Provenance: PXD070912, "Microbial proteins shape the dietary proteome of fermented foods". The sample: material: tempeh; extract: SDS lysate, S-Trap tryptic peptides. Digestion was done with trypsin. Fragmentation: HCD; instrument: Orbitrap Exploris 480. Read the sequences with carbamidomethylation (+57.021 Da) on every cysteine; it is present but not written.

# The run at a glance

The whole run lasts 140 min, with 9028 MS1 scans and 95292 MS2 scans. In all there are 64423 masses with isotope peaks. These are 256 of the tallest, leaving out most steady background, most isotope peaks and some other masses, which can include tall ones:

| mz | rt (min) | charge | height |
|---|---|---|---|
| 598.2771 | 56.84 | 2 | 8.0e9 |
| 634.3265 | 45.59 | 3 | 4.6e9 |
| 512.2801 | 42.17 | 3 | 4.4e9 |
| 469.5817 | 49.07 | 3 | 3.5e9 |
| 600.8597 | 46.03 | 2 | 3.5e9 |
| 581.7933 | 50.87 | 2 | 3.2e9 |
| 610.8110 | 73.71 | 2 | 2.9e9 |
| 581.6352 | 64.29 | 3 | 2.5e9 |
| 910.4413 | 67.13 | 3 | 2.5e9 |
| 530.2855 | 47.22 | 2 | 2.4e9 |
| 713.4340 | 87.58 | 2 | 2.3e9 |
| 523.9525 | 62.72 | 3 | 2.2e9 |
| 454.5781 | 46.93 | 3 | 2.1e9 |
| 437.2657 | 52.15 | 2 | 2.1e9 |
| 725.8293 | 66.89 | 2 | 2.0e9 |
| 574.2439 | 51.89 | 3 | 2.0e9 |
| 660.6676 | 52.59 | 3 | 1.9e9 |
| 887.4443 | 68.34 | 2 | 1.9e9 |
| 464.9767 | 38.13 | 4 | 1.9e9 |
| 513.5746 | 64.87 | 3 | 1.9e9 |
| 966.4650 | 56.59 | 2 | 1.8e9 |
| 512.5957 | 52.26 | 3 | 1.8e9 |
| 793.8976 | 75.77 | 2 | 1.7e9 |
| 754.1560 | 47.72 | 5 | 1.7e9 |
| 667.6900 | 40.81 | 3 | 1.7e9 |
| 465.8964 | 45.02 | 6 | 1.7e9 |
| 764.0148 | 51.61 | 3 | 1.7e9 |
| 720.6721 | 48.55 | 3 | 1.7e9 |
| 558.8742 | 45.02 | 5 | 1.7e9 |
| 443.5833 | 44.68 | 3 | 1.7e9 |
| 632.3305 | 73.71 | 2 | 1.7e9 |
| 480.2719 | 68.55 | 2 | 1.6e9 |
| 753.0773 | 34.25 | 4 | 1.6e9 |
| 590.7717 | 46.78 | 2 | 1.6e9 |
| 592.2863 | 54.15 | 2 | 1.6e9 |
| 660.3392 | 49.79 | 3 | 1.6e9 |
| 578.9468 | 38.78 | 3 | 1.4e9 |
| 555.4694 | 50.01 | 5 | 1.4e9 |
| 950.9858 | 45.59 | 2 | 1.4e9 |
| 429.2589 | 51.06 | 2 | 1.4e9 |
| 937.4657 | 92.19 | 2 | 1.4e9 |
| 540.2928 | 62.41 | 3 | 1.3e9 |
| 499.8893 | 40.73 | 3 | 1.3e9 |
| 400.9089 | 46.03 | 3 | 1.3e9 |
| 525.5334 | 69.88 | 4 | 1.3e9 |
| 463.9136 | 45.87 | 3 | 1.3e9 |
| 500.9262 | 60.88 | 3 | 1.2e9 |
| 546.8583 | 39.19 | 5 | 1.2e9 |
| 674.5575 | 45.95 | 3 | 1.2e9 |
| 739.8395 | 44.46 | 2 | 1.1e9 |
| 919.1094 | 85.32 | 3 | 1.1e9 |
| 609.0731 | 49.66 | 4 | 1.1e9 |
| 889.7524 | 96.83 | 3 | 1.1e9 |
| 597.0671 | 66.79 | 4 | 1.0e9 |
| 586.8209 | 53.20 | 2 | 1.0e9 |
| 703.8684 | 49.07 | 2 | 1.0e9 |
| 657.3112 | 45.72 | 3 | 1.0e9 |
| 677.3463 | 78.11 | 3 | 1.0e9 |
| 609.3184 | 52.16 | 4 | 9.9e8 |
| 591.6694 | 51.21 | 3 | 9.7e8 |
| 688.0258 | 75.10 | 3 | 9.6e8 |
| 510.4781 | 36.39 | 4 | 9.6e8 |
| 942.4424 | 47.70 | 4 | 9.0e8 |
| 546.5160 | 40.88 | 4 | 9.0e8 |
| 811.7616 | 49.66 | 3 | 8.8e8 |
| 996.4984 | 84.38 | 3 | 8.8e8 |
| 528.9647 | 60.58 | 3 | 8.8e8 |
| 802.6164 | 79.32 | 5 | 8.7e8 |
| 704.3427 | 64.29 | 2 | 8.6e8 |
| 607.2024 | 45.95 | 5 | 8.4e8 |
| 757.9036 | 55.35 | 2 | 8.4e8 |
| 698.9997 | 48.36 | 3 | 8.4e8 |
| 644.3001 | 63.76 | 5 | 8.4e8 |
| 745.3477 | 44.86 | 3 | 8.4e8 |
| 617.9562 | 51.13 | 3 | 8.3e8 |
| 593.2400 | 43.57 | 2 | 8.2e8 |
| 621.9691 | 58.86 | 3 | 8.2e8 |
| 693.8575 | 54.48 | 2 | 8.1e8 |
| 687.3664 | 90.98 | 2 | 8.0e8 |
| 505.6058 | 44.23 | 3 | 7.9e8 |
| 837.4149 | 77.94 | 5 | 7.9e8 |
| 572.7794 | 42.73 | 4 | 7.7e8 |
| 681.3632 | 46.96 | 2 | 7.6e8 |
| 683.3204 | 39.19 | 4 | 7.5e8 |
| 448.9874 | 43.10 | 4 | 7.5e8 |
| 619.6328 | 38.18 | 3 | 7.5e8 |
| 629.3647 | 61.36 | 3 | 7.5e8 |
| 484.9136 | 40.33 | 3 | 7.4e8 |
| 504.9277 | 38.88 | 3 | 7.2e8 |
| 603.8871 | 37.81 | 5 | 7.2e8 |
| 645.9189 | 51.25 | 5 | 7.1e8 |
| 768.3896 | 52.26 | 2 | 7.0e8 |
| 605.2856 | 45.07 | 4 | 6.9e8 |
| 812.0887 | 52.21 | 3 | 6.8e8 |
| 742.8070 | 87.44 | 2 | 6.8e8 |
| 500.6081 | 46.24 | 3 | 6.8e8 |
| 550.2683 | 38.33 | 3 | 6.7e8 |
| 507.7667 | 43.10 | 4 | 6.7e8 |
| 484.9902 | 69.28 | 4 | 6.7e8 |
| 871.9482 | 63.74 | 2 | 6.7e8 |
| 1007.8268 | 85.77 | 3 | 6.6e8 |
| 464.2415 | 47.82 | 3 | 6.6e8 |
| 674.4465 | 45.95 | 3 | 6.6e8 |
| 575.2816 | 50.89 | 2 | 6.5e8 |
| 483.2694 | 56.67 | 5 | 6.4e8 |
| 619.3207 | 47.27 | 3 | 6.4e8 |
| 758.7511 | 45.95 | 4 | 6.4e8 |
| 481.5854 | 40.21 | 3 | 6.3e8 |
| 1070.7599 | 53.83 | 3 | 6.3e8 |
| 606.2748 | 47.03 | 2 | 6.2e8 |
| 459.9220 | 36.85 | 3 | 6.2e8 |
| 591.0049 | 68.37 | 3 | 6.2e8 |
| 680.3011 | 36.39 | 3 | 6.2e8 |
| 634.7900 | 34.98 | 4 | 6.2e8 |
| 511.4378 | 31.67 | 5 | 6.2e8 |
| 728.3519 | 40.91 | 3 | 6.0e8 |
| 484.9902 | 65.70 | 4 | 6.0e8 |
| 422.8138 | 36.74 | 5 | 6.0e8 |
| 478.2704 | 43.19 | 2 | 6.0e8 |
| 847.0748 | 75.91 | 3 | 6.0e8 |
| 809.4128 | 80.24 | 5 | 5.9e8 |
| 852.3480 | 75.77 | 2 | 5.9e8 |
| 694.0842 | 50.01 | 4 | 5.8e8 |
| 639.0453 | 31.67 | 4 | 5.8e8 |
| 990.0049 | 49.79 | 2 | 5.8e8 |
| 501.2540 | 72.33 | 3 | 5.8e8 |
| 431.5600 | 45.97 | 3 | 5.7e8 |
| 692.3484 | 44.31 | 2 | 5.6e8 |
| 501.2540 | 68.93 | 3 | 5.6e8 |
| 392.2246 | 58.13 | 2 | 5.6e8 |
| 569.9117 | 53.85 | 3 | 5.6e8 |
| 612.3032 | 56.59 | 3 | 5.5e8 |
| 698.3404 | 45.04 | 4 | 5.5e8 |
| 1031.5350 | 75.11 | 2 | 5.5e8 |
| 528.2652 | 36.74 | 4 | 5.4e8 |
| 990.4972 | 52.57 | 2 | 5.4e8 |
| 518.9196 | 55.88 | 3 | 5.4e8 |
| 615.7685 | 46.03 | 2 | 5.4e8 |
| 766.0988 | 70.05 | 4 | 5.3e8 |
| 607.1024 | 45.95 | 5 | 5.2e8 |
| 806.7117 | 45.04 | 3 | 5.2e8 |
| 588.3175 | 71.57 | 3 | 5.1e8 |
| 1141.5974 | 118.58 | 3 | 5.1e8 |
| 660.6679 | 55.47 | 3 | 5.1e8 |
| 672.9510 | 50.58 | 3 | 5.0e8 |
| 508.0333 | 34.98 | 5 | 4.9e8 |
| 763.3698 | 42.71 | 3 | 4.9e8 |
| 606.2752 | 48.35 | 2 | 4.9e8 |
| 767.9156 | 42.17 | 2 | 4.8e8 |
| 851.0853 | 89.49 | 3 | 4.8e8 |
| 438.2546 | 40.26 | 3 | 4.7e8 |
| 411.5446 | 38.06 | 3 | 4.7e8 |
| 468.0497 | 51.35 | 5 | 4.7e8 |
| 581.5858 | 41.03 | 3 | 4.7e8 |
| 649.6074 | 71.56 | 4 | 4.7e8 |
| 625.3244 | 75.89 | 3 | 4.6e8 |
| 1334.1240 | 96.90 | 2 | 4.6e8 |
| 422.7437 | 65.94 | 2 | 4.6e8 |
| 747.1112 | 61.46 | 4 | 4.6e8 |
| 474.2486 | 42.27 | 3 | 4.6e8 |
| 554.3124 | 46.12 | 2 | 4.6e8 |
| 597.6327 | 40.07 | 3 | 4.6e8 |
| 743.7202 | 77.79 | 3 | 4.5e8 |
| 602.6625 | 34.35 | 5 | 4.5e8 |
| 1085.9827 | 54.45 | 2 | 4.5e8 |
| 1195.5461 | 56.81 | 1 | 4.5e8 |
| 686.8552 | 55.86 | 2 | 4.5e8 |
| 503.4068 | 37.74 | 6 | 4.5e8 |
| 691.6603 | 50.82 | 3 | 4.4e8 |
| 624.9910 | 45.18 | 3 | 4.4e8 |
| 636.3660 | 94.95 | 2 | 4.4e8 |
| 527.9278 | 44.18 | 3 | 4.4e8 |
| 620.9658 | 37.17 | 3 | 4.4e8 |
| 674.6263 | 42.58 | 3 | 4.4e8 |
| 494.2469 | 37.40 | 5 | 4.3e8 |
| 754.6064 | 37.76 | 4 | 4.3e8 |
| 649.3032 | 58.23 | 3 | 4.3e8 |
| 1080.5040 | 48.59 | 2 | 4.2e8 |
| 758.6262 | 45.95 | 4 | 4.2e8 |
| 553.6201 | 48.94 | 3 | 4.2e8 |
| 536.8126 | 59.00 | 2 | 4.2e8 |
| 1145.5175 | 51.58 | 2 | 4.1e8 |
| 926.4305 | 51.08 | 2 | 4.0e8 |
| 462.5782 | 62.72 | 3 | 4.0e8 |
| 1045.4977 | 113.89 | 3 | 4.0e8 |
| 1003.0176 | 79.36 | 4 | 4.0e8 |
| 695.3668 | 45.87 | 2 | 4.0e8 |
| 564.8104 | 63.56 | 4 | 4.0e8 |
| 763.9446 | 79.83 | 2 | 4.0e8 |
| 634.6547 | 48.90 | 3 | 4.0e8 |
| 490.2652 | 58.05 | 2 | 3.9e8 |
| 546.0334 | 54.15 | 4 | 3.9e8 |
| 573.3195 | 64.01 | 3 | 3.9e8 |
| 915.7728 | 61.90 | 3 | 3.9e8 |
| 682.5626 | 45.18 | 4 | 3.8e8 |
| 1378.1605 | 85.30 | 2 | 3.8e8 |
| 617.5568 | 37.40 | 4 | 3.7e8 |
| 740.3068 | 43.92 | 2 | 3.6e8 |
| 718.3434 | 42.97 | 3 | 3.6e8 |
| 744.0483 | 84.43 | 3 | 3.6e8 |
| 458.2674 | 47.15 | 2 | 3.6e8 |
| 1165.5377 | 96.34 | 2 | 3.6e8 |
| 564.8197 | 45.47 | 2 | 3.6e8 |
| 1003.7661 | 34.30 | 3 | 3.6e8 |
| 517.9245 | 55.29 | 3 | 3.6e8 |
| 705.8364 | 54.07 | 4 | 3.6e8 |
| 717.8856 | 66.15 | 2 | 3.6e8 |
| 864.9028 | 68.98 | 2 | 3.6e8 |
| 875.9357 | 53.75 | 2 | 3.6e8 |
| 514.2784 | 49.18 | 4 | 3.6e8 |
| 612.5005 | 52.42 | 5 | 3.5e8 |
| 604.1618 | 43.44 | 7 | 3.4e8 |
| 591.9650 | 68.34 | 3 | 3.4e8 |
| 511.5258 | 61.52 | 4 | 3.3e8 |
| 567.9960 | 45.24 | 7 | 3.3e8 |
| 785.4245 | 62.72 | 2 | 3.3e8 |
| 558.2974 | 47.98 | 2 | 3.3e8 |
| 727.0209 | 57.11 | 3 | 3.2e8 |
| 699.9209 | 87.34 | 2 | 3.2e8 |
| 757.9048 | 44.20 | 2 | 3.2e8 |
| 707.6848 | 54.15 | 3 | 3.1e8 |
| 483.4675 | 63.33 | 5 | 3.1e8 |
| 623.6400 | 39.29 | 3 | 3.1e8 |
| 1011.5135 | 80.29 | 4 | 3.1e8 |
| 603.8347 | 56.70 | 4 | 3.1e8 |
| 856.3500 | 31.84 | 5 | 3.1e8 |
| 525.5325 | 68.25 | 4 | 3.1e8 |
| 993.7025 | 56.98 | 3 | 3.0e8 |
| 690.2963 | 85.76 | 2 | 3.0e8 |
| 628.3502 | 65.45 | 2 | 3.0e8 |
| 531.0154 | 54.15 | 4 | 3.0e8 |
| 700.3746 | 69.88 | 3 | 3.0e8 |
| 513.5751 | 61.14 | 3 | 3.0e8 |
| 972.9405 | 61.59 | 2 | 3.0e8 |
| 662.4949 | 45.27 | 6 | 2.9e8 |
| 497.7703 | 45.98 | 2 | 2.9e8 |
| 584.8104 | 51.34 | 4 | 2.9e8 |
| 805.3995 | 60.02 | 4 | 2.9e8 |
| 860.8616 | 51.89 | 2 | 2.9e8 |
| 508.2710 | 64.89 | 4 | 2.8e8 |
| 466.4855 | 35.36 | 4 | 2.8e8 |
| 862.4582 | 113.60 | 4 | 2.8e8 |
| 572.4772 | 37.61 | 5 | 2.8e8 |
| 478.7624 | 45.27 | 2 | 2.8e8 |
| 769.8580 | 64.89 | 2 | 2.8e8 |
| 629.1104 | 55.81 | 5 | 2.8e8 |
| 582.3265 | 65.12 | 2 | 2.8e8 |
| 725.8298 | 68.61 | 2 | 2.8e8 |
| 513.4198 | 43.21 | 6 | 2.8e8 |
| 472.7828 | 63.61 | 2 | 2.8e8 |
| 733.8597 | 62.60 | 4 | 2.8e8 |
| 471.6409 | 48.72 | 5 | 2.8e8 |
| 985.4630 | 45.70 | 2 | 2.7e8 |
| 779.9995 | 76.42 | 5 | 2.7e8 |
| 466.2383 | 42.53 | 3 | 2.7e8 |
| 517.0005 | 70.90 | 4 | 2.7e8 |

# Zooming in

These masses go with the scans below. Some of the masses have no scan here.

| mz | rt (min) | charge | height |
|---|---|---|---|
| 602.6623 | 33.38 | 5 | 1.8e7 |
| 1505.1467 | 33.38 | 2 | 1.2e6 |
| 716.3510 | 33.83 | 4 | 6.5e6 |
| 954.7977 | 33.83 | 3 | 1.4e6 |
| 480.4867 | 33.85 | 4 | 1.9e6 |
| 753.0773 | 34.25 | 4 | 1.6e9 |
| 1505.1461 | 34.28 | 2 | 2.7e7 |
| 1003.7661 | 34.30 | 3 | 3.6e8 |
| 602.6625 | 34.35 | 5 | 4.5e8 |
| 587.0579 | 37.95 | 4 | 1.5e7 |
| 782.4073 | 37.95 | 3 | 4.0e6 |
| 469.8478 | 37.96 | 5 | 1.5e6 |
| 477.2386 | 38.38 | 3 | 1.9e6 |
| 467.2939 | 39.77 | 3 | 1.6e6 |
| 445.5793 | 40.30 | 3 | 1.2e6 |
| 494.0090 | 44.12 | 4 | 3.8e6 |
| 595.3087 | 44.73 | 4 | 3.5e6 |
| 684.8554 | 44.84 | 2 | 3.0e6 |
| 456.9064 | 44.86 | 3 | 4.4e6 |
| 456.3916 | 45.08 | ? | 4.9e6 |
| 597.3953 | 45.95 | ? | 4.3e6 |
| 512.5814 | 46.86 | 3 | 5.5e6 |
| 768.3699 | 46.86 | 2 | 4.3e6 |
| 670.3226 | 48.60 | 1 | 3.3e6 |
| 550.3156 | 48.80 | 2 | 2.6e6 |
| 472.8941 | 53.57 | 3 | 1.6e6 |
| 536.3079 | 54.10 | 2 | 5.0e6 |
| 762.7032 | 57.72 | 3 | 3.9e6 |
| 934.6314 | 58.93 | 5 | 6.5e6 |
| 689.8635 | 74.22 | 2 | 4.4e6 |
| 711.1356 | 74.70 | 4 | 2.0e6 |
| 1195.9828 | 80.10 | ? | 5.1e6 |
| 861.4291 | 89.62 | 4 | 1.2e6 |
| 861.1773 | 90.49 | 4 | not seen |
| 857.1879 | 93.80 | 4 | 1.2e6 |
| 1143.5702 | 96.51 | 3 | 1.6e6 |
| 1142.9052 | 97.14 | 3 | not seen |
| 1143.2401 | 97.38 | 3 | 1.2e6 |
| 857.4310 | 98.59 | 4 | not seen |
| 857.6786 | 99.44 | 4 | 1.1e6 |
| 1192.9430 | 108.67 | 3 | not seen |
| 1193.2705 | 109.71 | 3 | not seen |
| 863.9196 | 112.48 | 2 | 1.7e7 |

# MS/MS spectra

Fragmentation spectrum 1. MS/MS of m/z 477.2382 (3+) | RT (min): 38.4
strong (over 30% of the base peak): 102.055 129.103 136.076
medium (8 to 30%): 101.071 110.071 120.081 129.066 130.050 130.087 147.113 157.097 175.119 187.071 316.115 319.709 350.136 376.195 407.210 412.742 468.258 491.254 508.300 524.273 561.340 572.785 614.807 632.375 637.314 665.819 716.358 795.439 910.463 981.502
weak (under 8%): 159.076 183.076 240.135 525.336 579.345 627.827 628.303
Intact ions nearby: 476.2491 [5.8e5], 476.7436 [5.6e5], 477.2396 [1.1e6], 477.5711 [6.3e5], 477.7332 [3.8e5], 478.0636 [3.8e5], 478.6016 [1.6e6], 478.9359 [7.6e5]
Peptide call: VGEYADYASQKAK
Match confidence: confident
Labelled peaks:
y1	147.113
y5	561.340
y6	632.375
y7	795.439
y8	910.463
y9	981.502
y9++	491.254
y10++	572.785
y11++	637.314
y12++	665.819
b2	157.097
y1-NH3	130.087
y11-H2O++	628.303
a2	129.103
internal AS	159.076
internal GE	187.071
internal GEY	350.136
immonium Q	101.071
immonium E	102.055
immonium Y	136.076

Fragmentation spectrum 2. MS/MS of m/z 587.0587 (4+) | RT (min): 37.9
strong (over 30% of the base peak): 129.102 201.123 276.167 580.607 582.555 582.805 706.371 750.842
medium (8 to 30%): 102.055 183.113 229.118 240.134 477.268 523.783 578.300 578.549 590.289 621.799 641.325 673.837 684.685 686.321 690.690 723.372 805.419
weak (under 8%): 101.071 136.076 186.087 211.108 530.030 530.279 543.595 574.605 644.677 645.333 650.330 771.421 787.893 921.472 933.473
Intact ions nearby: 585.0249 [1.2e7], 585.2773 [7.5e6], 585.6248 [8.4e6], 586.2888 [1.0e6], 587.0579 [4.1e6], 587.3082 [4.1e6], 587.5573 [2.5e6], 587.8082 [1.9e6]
Peptide call: EVGQKTKEVGQDIQSKAQDTR
Match confidence: confident
Labelled peaks:
y2	276.167
y5	590.289
y6+++	240.134
y7	805.419
y8	933.473
y9++	523.783
y11++	645.333
y12++	673.837
y13++	723.372
y14++	787.893
y17+++	644.677
y19+++	706.371
y19++++	530.030
b2	229.118
b12++	650.330
b19+++	690.690
b2-H2O	211.108
b12-H2O++	641.325
a1	102.055
a2	201.123
precursor-H2O++++	582.555
precursor-NH3++++	582.805
internal GQ	186.087
immonium Q	101.071
y19++++ M+1	530.279

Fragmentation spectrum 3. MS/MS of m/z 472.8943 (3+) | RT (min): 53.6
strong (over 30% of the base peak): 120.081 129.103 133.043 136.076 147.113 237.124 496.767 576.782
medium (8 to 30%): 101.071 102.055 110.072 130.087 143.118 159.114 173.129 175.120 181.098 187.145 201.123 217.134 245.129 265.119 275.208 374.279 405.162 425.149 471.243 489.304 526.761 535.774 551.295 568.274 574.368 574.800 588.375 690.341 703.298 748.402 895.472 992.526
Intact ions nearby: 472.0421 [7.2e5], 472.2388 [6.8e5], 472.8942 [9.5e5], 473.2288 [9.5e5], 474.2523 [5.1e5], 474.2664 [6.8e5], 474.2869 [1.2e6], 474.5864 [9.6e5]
Peptide call: TYCPFCVDVKK
Match confidence: confident
Labelled peaks:
y1	147.113
y2	275.208
y3	374.279
y4	489.304
y5	588.375
y6	748.402
y7	895.472
y8	992.526
y8++	496.767
y9++	576.782
b2	265.119
b3	425.149
y1-H2O	129.103
y1-NH3	130.087
y9-NH3++	568.274
a2	237.124
internal PF-CO	217.134
internal PF	245.129
internal CPF	405.162
immonium F	120.081
immonium C(cam)	133.043
immonium Y	136.076

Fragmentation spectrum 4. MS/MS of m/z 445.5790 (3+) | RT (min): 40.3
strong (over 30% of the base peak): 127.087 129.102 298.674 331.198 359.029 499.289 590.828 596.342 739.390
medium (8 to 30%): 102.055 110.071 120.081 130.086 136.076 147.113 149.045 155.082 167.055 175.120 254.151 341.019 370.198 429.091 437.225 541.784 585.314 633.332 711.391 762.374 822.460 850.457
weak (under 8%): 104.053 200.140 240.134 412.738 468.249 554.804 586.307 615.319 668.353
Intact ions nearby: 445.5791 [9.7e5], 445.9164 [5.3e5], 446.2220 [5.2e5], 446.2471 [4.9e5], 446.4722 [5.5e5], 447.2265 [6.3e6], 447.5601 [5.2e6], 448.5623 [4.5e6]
Peptide call: GPPRPYAPPAPSK
Match confidence: confident
Labelled peaks:
y1	147.113
y3	331.198
y5	499.289
y6	596.342
y6++	298.674
y11++	590.828
b2	155.082
b6	668.353
b7	739.390
b7++	370.198
y1-H2O	129.102
y1-NH3	130.086
a2	127.087
a7	711.391
internal PRPYA	585.314
immonium Y	136.076

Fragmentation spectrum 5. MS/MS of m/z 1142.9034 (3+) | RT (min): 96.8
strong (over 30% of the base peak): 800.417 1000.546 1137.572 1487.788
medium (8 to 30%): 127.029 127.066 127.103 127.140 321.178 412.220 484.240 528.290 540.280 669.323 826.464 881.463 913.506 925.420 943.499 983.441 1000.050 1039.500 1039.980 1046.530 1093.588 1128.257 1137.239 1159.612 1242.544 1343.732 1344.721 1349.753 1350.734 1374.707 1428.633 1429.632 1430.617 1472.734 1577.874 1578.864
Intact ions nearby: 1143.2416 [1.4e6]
Peptide call: RTPLMQVPVLVDLN[Deamidated]GNHLWVNCEQQYSSK
Match confidence: probable
Labelled peaks:
y3	321.178
y4	484.240
y10	1242.544
y11	1428.633
y15++	925.420
b7	826.464
b12	1349.753
b14	1577.874
b17++	943.499
b18++	1000.050
precursor-NH3+++	1137.239
b18++ M+1	1000.546
precursor-NH3+++ M+1	1137.572
y11 M+1	1429.632

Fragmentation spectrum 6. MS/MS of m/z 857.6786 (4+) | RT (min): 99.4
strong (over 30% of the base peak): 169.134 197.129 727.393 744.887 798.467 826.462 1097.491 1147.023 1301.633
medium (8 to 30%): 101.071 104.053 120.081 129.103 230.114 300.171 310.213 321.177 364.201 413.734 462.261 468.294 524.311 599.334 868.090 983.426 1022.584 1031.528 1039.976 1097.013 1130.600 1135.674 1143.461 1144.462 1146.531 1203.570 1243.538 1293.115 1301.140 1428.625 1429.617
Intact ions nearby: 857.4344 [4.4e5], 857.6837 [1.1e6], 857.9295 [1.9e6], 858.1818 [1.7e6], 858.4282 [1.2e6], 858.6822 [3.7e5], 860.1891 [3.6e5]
Peptide call: RTPLMQVPVLVDLN[Deamidated]GNHLWVN[Deamidated]CEQQYSSK
Match confidence: possible
Other candidates: RTPLMQVPVLVDLN[Deamidated]GNHLWVNCEQ[Deamidated]QYSSK, unlikely; RTPLMQVPVLVDLN[Deamidated]GNHLWVNCEQQ[Deamidated]YSSK, unlikely; RTPLMQVPVLVDLNGN[Deamidated]HLWVN[Deamidated]CEQQYSSK, unlikely
The fragments leave the site open.
Labelled peaks under the best match:
y3	321.177
y9	1144.462
y10	1243.538
y11	1429.617
y16++	983.426
y17++	1039.976
y18++	1097.491
y19++	1147.023
y20++	1203.570
y22++	1301.633
y22+++	868.090
b4	468.294
b5	599.334
b5++	300.171
b6	727.393
b6++	364.201
b7	826.462
b7++	413.734
b8++	462.261
b9	1022.584
b10	1135.674
y1-H2O	129.103
y22-NH3++	1293.115
a7	798.467
internal VP-CO	169.134
internal VP	197.129
internal PVL	310.213
internal PVLVD	524.311
immonium Q	101.071
immonium M	104.053

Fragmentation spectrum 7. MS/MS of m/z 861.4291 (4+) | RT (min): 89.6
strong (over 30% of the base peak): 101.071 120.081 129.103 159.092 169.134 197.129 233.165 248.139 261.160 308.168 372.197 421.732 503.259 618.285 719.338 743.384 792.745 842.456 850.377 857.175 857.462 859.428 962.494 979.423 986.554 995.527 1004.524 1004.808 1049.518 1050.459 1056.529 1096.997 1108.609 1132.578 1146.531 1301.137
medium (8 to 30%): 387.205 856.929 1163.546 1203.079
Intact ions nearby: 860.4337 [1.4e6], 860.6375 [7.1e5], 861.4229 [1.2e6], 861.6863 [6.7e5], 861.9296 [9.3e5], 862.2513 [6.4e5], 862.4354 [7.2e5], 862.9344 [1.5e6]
Peptide call: RTPLM[Oxidation]QVPVLVDLN[Deamidated]GNHLWVNCEQQYSSK
Match confidence: unlikely
Other candidates: RTPLM[Oxidation]QVPVLVDLNGN[Deamidated]HLWVNCEQQYSSK, unlikely
The fragments leave the site open.
Labelled peaks under the best match:
y18++	1096.997
y19++	1146.531
y20++	1203.079
y22++	1301.137
b5++	308.168
b6	743.384
b6++	372.197
b7	842.456
b7++	421.732
y1-H2O	129.103
precursor-H2O++++	856.929
precursor-NH3++++	857.175
immonium Q	101.071
immonium W	159.092

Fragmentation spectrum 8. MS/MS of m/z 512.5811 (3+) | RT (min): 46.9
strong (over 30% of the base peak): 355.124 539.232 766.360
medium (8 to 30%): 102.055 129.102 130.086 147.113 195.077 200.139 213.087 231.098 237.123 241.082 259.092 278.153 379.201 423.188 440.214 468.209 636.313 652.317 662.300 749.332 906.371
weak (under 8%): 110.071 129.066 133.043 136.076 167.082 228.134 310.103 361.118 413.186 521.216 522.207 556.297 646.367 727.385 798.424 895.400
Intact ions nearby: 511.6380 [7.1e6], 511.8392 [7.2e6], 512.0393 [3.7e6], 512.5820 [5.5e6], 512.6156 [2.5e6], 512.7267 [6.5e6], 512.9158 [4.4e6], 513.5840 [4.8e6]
Peptide call: TYCAEIAHNISTR
Match confidence: probable
Labelled peaks:
y6	727.385
y7	798.424
y10++	556.297
y11++	636.313
b9-NH3++	522.207
a2	237.123
immonium E	102.055
immonium H	110.071
immonium C(cam)	133.043
immonium Y	136.076

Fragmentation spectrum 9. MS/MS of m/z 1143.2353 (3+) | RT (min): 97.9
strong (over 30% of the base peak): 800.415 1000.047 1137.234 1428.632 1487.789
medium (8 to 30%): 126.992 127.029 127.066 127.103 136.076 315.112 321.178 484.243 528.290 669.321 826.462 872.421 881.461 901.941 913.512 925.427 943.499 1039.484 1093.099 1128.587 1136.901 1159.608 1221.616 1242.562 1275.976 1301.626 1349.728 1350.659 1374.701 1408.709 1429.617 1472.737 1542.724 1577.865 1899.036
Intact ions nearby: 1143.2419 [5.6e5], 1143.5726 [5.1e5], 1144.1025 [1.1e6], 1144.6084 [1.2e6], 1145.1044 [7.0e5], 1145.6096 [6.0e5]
Peptide call: RTPLMQVPVLVDLN[Deamidated]GNHLWVNCEQQYSSK at M+1
Match confidence: likely
Other candidates: RTPLMQVPVLVDLN[Deamidated]GNHLWVN[Deamidated]CEQQYSSK, unlikely
The 1 Da shift has two readings: isotope or deamidation.
Labelled peaks under the best match:
y3	321.178
y4	484.243
y10	1242.562
y11	1428.632
y15++	925.427
y17++	1039.484
y23++	1350.659
b7	826.462
b14	1577.865
b17++	943.499
b18++	1000.047
b19++	1093.099
precursor-H2O+++	1136.901
precursor-NH3+++	1137.234
immonium Y	136.076

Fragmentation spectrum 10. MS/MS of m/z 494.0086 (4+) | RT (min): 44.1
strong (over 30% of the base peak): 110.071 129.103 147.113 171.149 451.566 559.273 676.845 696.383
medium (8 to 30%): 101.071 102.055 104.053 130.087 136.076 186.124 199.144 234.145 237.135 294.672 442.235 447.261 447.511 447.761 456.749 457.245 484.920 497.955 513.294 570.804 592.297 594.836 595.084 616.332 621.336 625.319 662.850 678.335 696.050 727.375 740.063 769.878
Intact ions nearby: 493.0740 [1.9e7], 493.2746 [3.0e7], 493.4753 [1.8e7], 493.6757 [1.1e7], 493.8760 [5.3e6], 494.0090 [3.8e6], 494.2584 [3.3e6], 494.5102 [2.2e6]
Peptide call: VVVHADPDDLGKGGHELSK
Match confidence: confident
Labelled peaks:
y1	147.113
y2	234.145
y7	727.375
y9++	456.749
y10++	513.294
y11++	570.804
y13++	676.845
y13+++	451.566
y15++	769.878
y16+++	559.273
y17+++	592.297
y18+++	625.319
b2	199.144
b6	621.336
y1-H2O	129.103
y1-NH3	130.087
a2	171.149
internal GK	186.124
internal VH	237.135
immonium E	102.055
immonium H	110.071

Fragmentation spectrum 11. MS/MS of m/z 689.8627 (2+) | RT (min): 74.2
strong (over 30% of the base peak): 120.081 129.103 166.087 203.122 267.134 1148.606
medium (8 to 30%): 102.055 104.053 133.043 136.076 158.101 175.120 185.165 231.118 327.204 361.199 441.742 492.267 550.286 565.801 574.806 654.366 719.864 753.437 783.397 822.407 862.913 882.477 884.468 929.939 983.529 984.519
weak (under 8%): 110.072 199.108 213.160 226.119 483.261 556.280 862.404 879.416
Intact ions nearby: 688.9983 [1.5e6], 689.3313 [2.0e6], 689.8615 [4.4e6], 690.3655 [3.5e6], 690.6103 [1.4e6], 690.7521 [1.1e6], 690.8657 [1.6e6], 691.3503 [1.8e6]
Peptide call: MVPTKPMVVETF
Match confidence: confident
Labelled peaks:
y1	166.087
y2	267.134
y7	822.407
y10	1148.606
y10++	574.806
b2	231.118
b6	654.366
b8	884.468
y10-H2O++	565.801
a2	203.122
internal PT	199.108
internal PTK	327.204
internal PMVVE	556.280
immonium E	102.055
immonium M	104.053
immonium F	120.081

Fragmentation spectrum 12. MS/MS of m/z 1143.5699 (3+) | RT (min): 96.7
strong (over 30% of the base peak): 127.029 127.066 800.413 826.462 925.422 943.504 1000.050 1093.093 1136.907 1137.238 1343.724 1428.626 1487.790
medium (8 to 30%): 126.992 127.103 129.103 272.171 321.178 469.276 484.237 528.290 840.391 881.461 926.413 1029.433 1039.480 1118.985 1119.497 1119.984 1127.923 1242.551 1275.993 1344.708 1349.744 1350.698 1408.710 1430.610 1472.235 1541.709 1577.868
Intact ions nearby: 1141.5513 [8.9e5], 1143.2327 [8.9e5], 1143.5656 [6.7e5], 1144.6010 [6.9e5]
Peptide call: RTPLMQVPVLVDLN[Deamidated]GNHLWVNCEQQYSSK at M+2
Match confidence: probable
Labelled peaks:
y3	321.178
y4	484.237
y8	1029.433
y10	1242.551
y11	1428.626
y12	1541.709
y15++	925.422
y17++	1039.480
b7	826.462
b14	1577.868
b17++	943.504
b18++	1000.050
b19++	1093.093
b25++	1472.235
y1-H2O	129.103
precursor-H2O+++	1136.907
precursor-NH3+++	1137.238

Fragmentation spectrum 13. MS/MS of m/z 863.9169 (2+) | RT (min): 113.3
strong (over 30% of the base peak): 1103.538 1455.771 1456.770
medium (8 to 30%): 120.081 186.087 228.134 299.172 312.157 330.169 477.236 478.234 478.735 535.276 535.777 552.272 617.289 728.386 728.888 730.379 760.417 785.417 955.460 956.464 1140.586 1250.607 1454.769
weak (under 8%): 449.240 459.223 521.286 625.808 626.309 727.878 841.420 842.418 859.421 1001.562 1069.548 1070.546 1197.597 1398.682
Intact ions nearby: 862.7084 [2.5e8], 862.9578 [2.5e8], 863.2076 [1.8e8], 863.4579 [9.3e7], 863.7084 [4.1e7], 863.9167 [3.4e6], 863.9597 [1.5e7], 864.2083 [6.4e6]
Peptide call: ESLFFPFELPSEER
Match confidence: probable
Labelled peaks:
y5	617.289
y6	730.379
y7	859.421
y9	1103.538
y9++	552.272
y10	1250.607
y10++	625.808
b3	330.169
b4	477.236
y7-H2O	841.420
b3-H2O	312.157
b4-H2O	459.223
a4	449.240
immonium F	120.081
y10++ M+1	626.309

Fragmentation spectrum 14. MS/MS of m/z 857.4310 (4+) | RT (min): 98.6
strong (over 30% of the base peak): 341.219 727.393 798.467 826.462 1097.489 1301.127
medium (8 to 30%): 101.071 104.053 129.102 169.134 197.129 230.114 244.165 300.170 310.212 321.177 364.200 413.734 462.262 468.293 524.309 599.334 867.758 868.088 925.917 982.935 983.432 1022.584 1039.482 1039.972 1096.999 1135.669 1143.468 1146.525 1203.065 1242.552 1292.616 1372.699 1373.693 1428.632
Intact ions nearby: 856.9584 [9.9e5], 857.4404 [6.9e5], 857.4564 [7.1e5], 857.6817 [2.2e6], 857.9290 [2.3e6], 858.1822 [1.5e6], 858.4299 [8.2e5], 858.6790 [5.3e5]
Same neutral mass as scan 5, in a different charge state, but 2 min later. A modification may sit on another residue here, which would move the fragments between the two sites. The peaks in common include scan 5's b7, y3, y10 and y11.
Peptide call: RTPLMQVPVLVDLNGN[Deamidated]HLWVNCEQQYSSK
Match confidence: possible
Other candidates: RTPLMQVPVLVDLN[Deamidated]GNHLWVNCEQQYSSK, unlikely
The fragments leave the site open.
Labelled peaks under the best match:
y3	321.177
y9	1143.468
y10	1242.552
y11	1428.632
y15++	925.917
y16++	982.935
y17++	1039.482
y18++	1096.999
y19++	1146.525
y20++	1203.065
y22++	1301.127
y22+++	867.758
b4	468.293
b5	599.334
b5++	300.170
b6	727.393
b6++	364.200
b7	826.462
b7++	413.734
b8++	462.262
b9	1022.584
b10	1135.669
y1-H2O	129.102
y22-NH3++	1292.616
a7	798.467
internal VP-CO	169.134
internal VP	197.129
internal PVL	310.212
internal PVLVD	524.309
immonium Q	101.071
immonium M	104.053
y22+++ M+1	868.088
y16++ M+1	983.432

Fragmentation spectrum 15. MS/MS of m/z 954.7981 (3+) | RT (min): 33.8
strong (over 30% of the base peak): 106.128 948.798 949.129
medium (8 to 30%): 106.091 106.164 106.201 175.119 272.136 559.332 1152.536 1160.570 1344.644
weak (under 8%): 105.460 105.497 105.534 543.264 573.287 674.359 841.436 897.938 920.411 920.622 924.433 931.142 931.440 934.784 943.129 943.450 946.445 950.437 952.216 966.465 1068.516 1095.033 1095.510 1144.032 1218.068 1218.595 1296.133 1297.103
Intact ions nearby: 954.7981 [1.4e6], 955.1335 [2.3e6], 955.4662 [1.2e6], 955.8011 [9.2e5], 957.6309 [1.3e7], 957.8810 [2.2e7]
Peptide call: RDRDFGVVAEQQQQHHQEDQQKR
Match confidence: probable
Labelled peaks:
y1	175.119
y4	559.332
y5	674.359
y8	1068.516
y19++	1160.570
y20++	1218.068
y21++	1296.133
b2	272.136
b4	543.264
b10++	573.287
b15++	897.938
b16++	966.465
b18++	1095.033
b19++	1152.536
b22++	1344.644
y15-H2O++	950.437
b19-NH3++	1144.032
precursor-H2O+++	948.798
precursor-NH3+++	949.129

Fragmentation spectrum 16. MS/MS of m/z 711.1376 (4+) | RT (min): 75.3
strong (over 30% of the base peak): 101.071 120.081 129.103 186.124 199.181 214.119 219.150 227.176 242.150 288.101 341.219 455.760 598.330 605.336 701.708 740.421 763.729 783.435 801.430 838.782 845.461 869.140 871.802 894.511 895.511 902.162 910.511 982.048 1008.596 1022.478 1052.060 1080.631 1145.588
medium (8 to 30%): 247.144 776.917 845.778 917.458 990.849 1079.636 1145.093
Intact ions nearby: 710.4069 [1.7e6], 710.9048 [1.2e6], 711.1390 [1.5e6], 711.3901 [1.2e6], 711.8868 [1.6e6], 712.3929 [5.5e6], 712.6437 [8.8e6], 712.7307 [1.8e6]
Peptide call: IINVIGEPIDAKGEINTEHYLPIHR
Match confidence: possible
Labelled peaks:
y18++	1052.060
y18+++	701.708
y20++	1145.093
y20+++	763.729
y21+++	801.430
b2	227.176
b3	341.219
a2	199.181
y20++ M+1	1145.588

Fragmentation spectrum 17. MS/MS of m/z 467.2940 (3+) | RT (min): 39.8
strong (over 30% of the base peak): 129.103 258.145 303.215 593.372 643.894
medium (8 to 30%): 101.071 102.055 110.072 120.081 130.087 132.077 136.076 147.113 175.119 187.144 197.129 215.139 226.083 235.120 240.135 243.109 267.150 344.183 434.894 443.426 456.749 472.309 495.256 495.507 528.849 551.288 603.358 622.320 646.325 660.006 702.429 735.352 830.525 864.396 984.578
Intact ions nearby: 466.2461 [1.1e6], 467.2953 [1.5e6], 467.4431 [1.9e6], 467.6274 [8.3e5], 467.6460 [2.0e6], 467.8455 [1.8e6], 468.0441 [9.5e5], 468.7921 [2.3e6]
Peptide call: ITELLKVGKDKR
Match confidence: confident
Labelled peaks:
y1	175.119
y2	303.215
y5	603.358
y6	702.429
y7	830.525
y8++	472.309
y9++	528.849
y10++	593.372
y11++	643.894
b2	215.139
b3	344.183
b2-H2O	197.129
a2	187.144
immonium E	102.055

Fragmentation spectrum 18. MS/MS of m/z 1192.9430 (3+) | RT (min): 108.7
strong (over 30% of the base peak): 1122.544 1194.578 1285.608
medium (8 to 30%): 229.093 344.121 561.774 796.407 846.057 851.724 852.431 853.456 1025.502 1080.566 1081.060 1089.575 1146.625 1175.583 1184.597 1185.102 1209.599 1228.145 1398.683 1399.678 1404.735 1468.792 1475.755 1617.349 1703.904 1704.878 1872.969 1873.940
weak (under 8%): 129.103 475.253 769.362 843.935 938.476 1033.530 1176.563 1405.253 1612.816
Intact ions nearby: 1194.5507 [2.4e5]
Peptide call: NNDPSLQGNRLGPVQ[Deamidated]LPYTLLYPSSEEGLTFR
Match confidence: likely
Other candidates: NNDPSLQGN[Deamidated]RLGPVQLPYTLLYPSSEEGLTFR, unlikely
The fragments leave the site open.
Labelled peaks under the best match:
y8	938.476
y9	1025.502
y10	1122.544
y10++	561.774
y11	1285.608
y12	1398.683
y14	1612.816
y16	1872.969
y21++	1184.597
y25++	1404.735
y29++	1617.349
b2	229.093
b3	344.121
b7	769.362
b11	1209.599
b15++	796.407
b16	1704.878
b19++	1033.530
b21++	1146.625
b22++	1228.145
y21-H2O++	1175.583
b16-H2O++	843.935
b20-H2O++	1081.060
internal LPYT	475.253
y21++ M+1	1185.102
y12 M+1	1399.678

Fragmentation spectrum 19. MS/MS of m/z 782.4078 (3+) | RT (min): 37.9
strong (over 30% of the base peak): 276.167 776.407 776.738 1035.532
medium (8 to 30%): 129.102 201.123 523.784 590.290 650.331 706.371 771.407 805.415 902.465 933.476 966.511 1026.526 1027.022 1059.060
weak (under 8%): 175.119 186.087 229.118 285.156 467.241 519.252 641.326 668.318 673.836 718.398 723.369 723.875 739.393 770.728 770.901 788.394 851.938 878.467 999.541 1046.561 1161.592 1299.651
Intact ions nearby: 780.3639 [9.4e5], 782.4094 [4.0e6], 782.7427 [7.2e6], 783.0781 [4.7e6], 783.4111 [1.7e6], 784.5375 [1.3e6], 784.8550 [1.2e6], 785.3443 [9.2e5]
Same neutral mass as scan 2, at another charge and at about the same time. The peaks in common include that scan's y2, y5, y7, y8, y9++, y12++, y13++ and y19+++.
Peptide call: EVGQKTKEVGQDIQSKAQDTR
Match confidence: confident
Labelled peaks:
y1	175.119
y2	276.167
y4	519.252
y5	590.290
y7	805.415
y8	933.476
y8++	467.241
y9	1046.561
y9++	523.784
y10	1161.592
y12++	673.836
y13++	723.369
y15++	851.938
y16++	902.465
y17++	966.511
y19++	1059.060
y19+++	706.371
y20+++	739.393
b2	229.118
b9	999.541
b12	1299.651
b12++	650.331
b14++	770.901
b16++	878.467
b19++	1035.532
y7-NH3	788.394
b12-H2O++	641.326
b19-H2O++	1026.526
b19-NH3++	1027.022
a2	201.123
precursor-H2O+++	776.407
precursor-NH3+++	776.738
internal GQ	186.087
internal VGQ	285.156
y13++ M+1	723.875

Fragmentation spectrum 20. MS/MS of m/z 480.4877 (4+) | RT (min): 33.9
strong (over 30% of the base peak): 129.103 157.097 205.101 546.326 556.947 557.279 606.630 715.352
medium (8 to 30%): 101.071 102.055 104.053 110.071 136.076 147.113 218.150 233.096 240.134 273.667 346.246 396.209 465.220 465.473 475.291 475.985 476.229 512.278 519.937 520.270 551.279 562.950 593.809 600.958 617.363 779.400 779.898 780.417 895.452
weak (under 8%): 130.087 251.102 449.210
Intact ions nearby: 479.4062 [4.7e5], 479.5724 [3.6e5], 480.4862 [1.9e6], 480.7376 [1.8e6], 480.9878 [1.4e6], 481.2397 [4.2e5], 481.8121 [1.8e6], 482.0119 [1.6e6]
Peptide call: TMEKGGEYKDYAAEKAK
Match confidence: confident
Labelled peaks:
y1	147.113
y2	218.150
y3	346.246
y4	475.291
y5	546.326
y5++	273.667
y6	617.363
y8	895.452
y9++	512.278
y10++	593.809
y10+++	396.209
y13++	715.352
y14++	779.400
y14+++	519.937
y15+++	562.950
y16+++	606.630
b2	233.096
y1-H2O	129.103
y1-NH3	130.087
a2	205.101
precursor-H2O++++	475.985
precursor-NH3++++	476.229
immonium E	102.055
immonium M	104.053
immonium Y	136.076
y14+++ M+1	520.270
y14++ M+1	779.898

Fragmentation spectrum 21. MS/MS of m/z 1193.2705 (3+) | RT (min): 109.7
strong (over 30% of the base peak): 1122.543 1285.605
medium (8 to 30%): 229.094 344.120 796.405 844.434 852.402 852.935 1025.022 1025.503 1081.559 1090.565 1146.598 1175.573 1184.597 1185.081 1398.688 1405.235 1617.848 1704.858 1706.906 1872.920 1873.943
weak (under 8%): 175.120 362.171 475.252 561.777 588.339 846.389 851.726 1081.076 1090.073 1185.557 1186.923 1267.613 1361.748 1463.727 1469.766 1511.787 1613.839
Peptide call: NNDPSLQGN[Deamidated]RLGPVQLPYTLLYPSSEEGLTFR at M+1
Match confidence: probable
Labelled peaks:
y1	175.120
y9	1025.503
y10	1122.543
y10++	561.777
y11	1285.605
y12	1398.688
y13	1511.787
y16	1872.920
b2	229.094
b3	344.120
b12	1267.613
b14	1463.727
b15++	796.405
b16	1704.858
b16++	852.935
b20++	1090.073
b21++	1146.598
b16-NH3++	844.434
b19-NH3++	1025.022
b20-H2O++	1081.076
b20-NH3++	1081.559
precursor-H2O+++	1186.923
internal PYT	362.171
internal PYTLL	588.339
b20++ M+1	1090.565

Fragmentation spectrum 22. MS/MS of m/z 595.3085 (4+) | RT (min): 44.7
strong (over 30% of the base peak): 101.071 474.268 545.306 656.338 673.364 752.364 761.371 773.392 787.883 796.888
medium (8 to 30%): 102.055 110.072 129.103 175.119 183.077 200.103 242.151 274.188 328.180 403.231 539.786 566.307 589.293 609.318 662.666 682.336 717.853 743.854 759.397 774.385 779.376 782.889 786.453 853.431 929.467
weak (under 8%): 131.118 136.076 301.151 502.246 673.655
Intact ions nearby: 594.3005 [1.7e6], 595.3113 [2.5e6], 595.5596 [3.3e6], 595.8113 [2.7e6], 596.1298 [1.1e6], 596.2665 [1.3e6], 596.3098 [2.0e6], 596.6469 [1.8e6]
Peptide call: AQTVGHKPVDQSDASAIQAAEVR
Match confidence: confident
Labelled peaks:
y1	175.119
y2	274.188
y3	403.231
y4	474.268
y5	545.306
y6	673.364
y7	786.453
b2	200.103
b3	301.151
b13++	682.336
b14++	717.853
b15++	761.371
b16++	796.888
b17++	853.431
y6-NH3	656.338
y6-H2O++	328.180
b2-NH3	183.077
b15-H2O++	752.364
b16-H2O++	787.883
internal IQ	242.151
immonium Q	101.071
immonium E	102.055
immonium H	110.072

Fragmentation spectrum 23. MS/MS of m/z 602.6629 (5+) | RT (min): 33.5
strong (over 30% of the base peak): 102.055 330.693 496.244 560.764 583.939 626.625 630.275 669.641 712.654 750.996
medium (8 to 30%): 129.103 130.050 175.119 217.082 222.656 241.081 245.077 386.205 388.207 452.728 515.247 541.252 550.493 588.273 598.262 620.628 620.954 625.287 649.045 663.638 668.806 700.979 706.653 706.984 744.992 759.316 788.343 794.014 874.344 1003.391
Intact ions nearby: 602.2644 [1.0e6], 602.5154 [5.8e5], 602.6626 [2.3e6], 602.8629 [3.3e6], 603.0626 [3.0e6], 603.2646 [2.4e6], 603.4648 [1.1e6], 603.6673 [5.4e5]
Peptide call: KQEEDEDEEQQRESEESEDSELRR
Match confidence: confident
Labelled peaks:
y1	175.119
y3++	222.656
y5++	330.693
y6++	388.207
y7++	452.728
y8++	496.244
y9++	560.764
y10++	625.287
y11++	668.806
y13+++	541.252
y14+++	583.939
y15+++	626.625
y16+++	669.641
y17+++	712.654
y18+++	750.996
y19+++	794.014
b3	386.205
b4	515.247
b5	630.275
b6	759.316
b7	874.344
b8	1003.391
internal ES	217.082
internal ED	245.077
immonium E	102.055

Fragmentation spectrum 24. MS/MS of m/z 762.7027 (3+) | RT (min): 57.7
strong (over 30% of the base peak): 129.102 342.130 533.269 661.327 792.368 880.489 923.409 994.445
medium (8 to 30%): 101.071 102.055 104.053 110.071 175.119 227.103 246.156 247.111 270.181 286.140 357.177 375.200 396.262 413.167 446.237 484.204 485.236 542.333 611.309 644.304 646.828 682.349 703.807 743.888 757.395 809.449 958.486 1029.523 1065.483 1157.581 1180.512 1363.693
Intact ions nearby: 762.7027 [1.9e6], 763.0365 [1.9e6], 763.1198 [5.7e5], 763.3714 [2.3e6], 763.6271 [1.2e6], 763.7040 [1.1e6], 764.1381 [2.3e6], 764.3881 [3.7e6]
Peptide call: GDLAQKPVAPEDAAMMQSAEAR
Match confidence: confident
Labelled peaks:
y1	175.119
y2	246.156
y3	375.200
y4	446.237
y5	533.269
y6	661.327
y7	792.368
y8	923.409
y9	994.445
y10	1065.483
y11	1180.512
y13++	703.807
b3	286.140
b4	357.177
b5	485.236
b8	809.449
b9	880.489
b12++	611.309
b13++	646.828
b14	1363.693
b14++	682.349
y6-NH3	644.304
internal PE	227.103
internal PED	342.130
internal KPVA	396.262
internal APED	413.167
internal PEDAA	484.204
immonium Q	101.071
immonium E	102.055
immonium M	104.053

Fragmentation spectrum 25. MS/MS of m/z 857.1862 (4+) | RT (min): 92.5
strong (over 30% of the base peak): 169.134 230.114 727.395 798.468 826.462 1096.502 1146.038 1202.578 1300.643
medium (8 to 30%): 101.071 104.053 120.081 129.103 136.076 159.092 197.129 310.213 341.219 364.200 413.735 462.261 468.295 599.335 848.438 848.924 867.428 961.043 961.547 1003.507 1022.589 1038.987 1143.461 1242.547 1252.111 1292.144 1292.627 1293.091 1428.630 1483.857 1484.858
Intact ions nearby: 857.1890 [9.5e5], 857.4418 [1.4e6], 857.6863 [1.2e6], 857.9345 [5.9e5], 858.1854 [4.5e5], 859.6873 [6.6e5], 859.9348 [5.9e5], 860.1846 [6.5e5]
Relative to scan 5, this peptide measures about 0.97 Da lighter. The peaks in common include that scan's b7, y10 and y11.
Peptide call: RTPLMQVPVLVDLNGNHLWVNCEQQYSSK
Match confidence: probable
Labelled peaks:
y10	1242.547
y11	1428.630
y17++	1038.987
y18++	1096.502
y19++	1146.038
y20++	1202.578
y21++	1252.111
y22++	1300.643
y22+++	867.428
b4	468.295
b5	599.335
b6	727.395
b6++	364.200
b7	826.462
b7++	413.735
b8++	462.261
b9	1022.589
y1-H2O	129.103
a7	798.468
internal VP-CO	169.134
internal VP	197.129
internal PVL	310.213
immonium Q	101.071
immonium M	104.053
immonium Y	136.076
immonium W	159.092

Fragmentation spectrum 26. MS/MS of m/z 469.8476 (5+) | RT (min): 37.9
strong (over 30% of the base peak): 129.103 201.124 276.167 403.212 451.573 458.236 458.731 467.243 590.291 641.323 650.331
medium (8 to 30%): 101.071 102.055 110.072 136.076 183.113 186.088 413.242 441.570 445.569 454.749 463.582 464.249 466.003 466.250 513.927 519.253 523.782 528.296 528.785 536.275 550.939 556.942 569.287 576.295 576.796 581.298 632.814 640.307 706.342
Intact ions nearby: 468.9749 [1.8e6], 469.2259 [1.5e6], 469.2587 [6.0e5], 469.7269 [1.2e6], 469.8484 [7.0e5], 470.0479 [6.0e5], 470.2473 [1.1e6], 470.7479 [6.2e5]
Same neutral mass as scan 19, at another charge and at about the same time. The peaks in common include that scan's b12++, y2, y4, y5, y8++ and y9++.
Peptide call: EVGQKTKEVGQDIQSKAQDTR
Match confidence: probable
Labelled peaks:
y2	276.167
y4	519.253
y5	590.291
y7++	403.212
y8++	467.243
y9++	523.782
y10++	581.298
b10++	528.785
b12++	650.331
y8-H2O++	458.236
y8-NH3++	458.731
b12-H2O++	641.323
a1	102.055
a2	201.124
precursor-H2O^5	466.250
internal GQ	186.088
immonium Q	101.071

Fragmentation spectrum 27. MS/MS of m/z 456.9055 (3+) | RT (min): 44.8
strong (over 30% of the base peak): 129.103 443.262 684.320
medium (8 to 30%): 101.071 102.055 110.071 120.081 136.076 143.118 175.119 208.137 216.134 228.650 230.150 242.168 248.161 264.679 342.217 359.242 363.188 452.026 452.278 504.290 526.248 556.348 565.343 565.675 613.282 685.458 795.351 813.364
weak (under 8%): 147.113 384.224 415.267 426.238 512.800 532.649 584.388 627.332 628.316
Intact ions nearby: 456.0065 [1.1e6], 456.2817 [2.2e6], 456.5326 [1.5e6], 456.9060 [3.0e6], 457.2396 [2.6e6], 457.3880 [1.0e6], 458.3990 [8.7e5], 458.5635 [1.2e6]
Peptide call: SKNILEASYDTK
Match confidence: confident
Labelled peaks:
y1	147.113
y2	248.161
y3	363.188
y4	526.248
y5	613.282
y6	684.320
y7	813.364
b2	216.134
b4	443.262
b5	556.348
y1-H2O	129.103
y2-H2O	230.150
y7-H2O	795.351
b4-NH3	426.238
a4	415.267
immonium E	102.055
immonium Y	136.076

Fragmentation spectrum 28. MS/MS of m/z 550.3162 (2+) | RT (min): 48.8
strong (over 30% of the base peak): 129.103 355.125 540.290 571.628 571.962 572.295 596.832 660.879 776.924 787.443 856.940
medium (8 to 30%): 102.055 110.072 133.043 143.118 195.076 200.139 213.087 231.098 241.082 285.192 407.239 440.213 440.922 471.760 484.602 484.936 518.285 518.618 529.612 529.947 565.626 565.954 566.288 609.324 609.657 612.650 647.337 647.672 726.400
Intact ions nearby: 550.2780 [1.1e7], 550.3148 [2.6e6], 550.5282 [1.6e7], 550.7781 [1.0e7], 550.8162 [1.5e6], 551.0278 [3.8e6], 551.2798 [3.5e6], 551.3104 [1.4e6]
Peptide call: AAGIGAVQAVSR
Match confidence: possible
Labelled peaks:
y8	787.443

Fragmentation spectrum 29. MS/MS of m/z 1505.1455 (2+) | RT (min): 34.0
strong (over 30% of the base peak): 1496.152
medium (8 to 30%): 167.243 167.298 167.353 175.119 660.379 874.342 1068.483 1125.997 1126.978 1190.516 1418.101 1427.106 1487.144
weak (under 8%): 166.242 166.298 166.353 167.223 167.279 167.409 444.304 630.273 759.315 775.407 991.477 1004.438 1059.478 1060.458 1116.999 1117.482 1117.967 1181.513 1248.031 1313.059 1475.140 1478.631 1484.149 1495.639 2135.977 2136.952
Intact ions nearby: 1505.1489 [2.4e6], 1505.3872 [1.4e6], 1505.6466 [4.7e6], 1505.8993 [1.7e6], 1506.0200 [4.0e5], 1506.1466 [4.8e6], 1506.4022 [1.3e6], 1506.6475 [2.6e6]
Same neutral mass as scan 23, at another charge. The peaks in common include that scan's b5, b6, b7 and y1.
Peptide call: KQEEDEDEEQQRESEESEDSELRR
Match confidence: probable
Labelled peaks:
y1	175.119
y3	444.304
y5	660.379
y6	775.407
y8	991.477
y17	2135.977
y17++	1068.483
y18++	1125.997
y19++	1190.516
y20++	1248.031
b5	630.273
b6	759.315
b7	874.342
b23++	1418.101
y17-H2O++	1059.478
y18-H2O++	1116.999
y18-NH3++	1117.482
y19-H2O++	1181.513
precursor-H2O++	1496.152

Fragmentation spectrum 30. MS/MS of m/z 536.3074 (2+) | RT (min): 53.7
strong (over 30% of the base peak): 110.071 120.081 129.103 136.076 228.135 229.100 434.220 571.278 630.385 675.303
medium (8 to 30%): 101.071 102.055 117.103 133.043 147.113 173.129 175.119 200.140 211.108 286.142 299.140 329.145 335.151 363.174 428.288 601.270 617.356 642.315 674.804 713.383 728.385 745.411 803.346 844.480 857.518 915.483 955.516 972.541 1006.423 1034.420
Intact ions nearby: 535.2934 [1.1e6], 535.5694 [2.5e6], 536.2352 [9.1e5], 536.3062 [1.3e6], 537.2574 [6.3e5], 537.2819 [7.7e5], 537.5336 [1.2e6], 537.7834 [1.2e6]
Peptide call: VQVEENKIL
Match confidence: likely
Labelled peaks:
y6	745.411
y7	844.480
y8	972.541
b2	228.135
y6-NH3	728.385
y8-NH3	955.516
b2-NH3	211.108
a2	200.140
immonium Q	101.071
immonium E	102.055

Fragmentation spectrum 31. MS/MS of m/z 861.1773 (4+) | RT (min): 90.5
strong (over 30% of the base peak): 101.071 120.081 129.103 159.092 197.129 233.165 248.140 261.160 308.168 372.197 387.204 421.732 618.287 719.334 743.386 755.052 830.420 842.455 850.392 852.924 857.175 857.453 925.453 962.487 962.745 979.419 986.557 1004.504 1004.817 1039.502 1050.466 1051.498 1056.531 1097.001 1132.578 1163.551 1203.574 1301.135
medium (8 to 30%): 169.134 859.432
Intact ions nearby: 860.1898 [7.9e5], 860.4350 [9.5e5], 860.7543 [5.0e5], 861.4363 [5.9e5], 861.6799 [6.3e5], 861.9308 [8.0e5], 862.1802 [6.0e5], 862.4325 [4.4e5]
Peptide call: no peptide assigned

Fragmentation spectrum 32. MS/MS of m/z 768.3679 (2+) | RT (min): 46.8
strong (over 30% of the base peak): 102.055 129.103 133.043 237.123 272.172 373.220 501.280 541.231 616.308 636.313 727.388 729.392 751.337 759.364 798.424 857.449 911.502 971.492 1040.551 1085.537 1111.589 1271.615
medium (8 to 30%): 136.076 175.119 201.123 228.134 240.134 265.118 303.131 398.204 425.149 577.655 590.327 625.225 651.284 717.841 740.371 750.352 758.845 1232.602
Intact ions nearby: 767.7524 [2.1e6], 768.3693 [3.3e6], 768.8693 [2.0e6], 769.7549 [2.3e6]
Same neutral mass as scan 8, in a different charge state and at about the same time. The peaks in common include that scan's y6, y7 and y11++.
Peptide call: TYCAEIAHNISTR
Match confidence: confident
Labelled peaks:
y1	175.119
y5	590.327
y6	727.388
y7	798.424
y8	911.502
y9	1040.551
y10	1111.589
y11	1271.615
y11++	636.313
y12++	717.841
b2	265.118
b3	425.149
b5	625.225
a2	237.123
precursor-H2O++	759.364
internal IS	201.123
internal NI	228.134
immonium E	102.055
immonium C(cam)	133.043
immonium Y	136.076

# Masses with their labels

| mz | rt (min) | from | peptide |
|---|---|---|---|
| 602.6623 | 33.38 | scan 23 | KQEEDEDEEQQRESEESEDSELRR |
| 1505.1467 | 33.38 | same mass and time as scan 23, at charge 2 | KQEEDEDEEQQRESEESEDSELRR |
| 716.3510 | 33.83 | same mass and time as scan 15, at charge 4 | RDRDFGVVAEQQQQHHQEDQQKR |
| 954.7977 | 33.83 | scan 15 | RDRDFGVVAEQQQQHHQEDQQKR |
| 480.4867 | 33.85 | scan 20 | TMEKGGEYKDYAAEKAK |
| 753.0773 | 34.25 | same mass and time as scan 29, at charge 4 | KQEEDEDEEQQRESEESEDSELRR |
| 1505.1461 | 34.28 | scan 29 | KQEEDEDEEQQRESEESEDSELRR |
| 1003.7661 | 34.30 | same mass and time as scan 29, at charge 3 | KQEEDEDEEQQRESEESEDSELRR |
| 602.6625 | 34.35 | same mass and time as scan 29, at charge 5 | KQEEDEDEEQQRESEESEDSELRR |
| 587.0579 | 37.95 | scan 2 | EVGQKTKEVGQDIQSKAQDTR |
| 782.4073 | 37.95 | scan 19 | EVGQKTKEVGQDIQSKAQDTR |
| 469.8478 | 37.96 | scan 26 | EVGQKTKEVGQDIQSKAQDTR |
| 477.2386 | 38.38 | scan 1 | VGEYADYASQKAK |
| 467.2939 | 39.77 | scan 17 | ITELLKVGKDKR |
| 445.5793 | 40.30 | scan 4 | GPPRPYAPPAPSK |
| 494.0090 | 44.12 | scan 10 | VVVHADPDDLGKGGHELSK |
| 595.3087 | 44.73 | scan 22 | AQTVGHKPVDQSDASAIQAAEVR |
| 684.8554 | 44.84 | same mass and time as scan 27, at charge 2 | SKNILEASYDTK |
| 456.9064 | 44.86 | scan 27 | SKNILEASYDTK |
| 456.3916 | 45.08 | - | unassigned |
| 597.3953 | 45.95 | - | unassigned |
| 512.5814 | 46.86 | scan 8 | TYCAEIAHNISTR |
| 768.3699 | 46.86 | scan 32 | TYCAEIAHNISTR |
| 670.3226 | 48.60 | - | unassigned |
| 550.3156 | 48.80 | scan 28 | AAGIGAVQAVSR (uncertain) |
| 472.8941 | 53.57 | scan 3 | TYCPFCVDVKK |
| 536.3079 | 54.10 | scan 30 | VQVEENKIL (uncertain) |
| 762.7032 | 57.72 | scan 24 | GDLAQKPVAPEDAAMMQSAEAR |
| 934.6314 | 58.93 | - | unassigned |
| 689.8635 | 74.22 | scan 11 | MVPTKPMVVETF |
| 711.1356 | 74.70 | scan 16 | IINVIGEPIDAKGEINTEHYLPIHR (uncertain) |
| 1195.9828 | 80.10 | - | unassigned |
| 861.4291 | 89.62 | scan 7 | RTPLM[Oxidation]QVPVLVDLN[Deamidated]GNHLWVNCEQQYSSK (only a guess) |
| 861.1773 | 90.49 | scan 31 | unassigned |
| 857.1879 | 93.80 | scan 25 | RTPLMQVPVLVDLNGNHLWVNCEQQYSSK |
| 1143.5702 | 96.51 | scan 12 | RTPLMQVPVLVDLN[Deamidated]GNHLWVNCEQQYSSK at M+2 |
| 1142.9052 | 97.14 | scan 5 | RTPLMQVPVLVDLN[Deamidated]GNHLWVNCEQQYSSK |
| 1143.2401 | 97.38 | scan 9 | RTPLMQVPVLVDLN[Deamidated]GNHLWVNCEQQYSSK at M+1 (uncertain) |
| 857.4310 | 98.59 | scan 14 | RTPLMQVPVLVDLNGN[Deamidated]HLWVNCEQQYSSK (site uncertain) |
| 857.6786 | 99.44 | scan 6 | RTPLMQVPVLVDLN[Deamidated]GNHLWVN[Deamidated]CEQQYSSK (site uncertain) |
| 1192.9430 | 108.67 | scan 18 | NNDPSLQGNRLGPVQ[Deamidated]LPYTLLYPSSEEGLTFR (uncertain) |
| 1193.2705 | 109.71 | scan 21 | NNDPSLQGN[Deamidated]RLGPVQLPYTLLYPSSEEGLTFR at M+1 |
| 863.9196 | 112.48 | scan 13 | ESLFFPFELPSEER |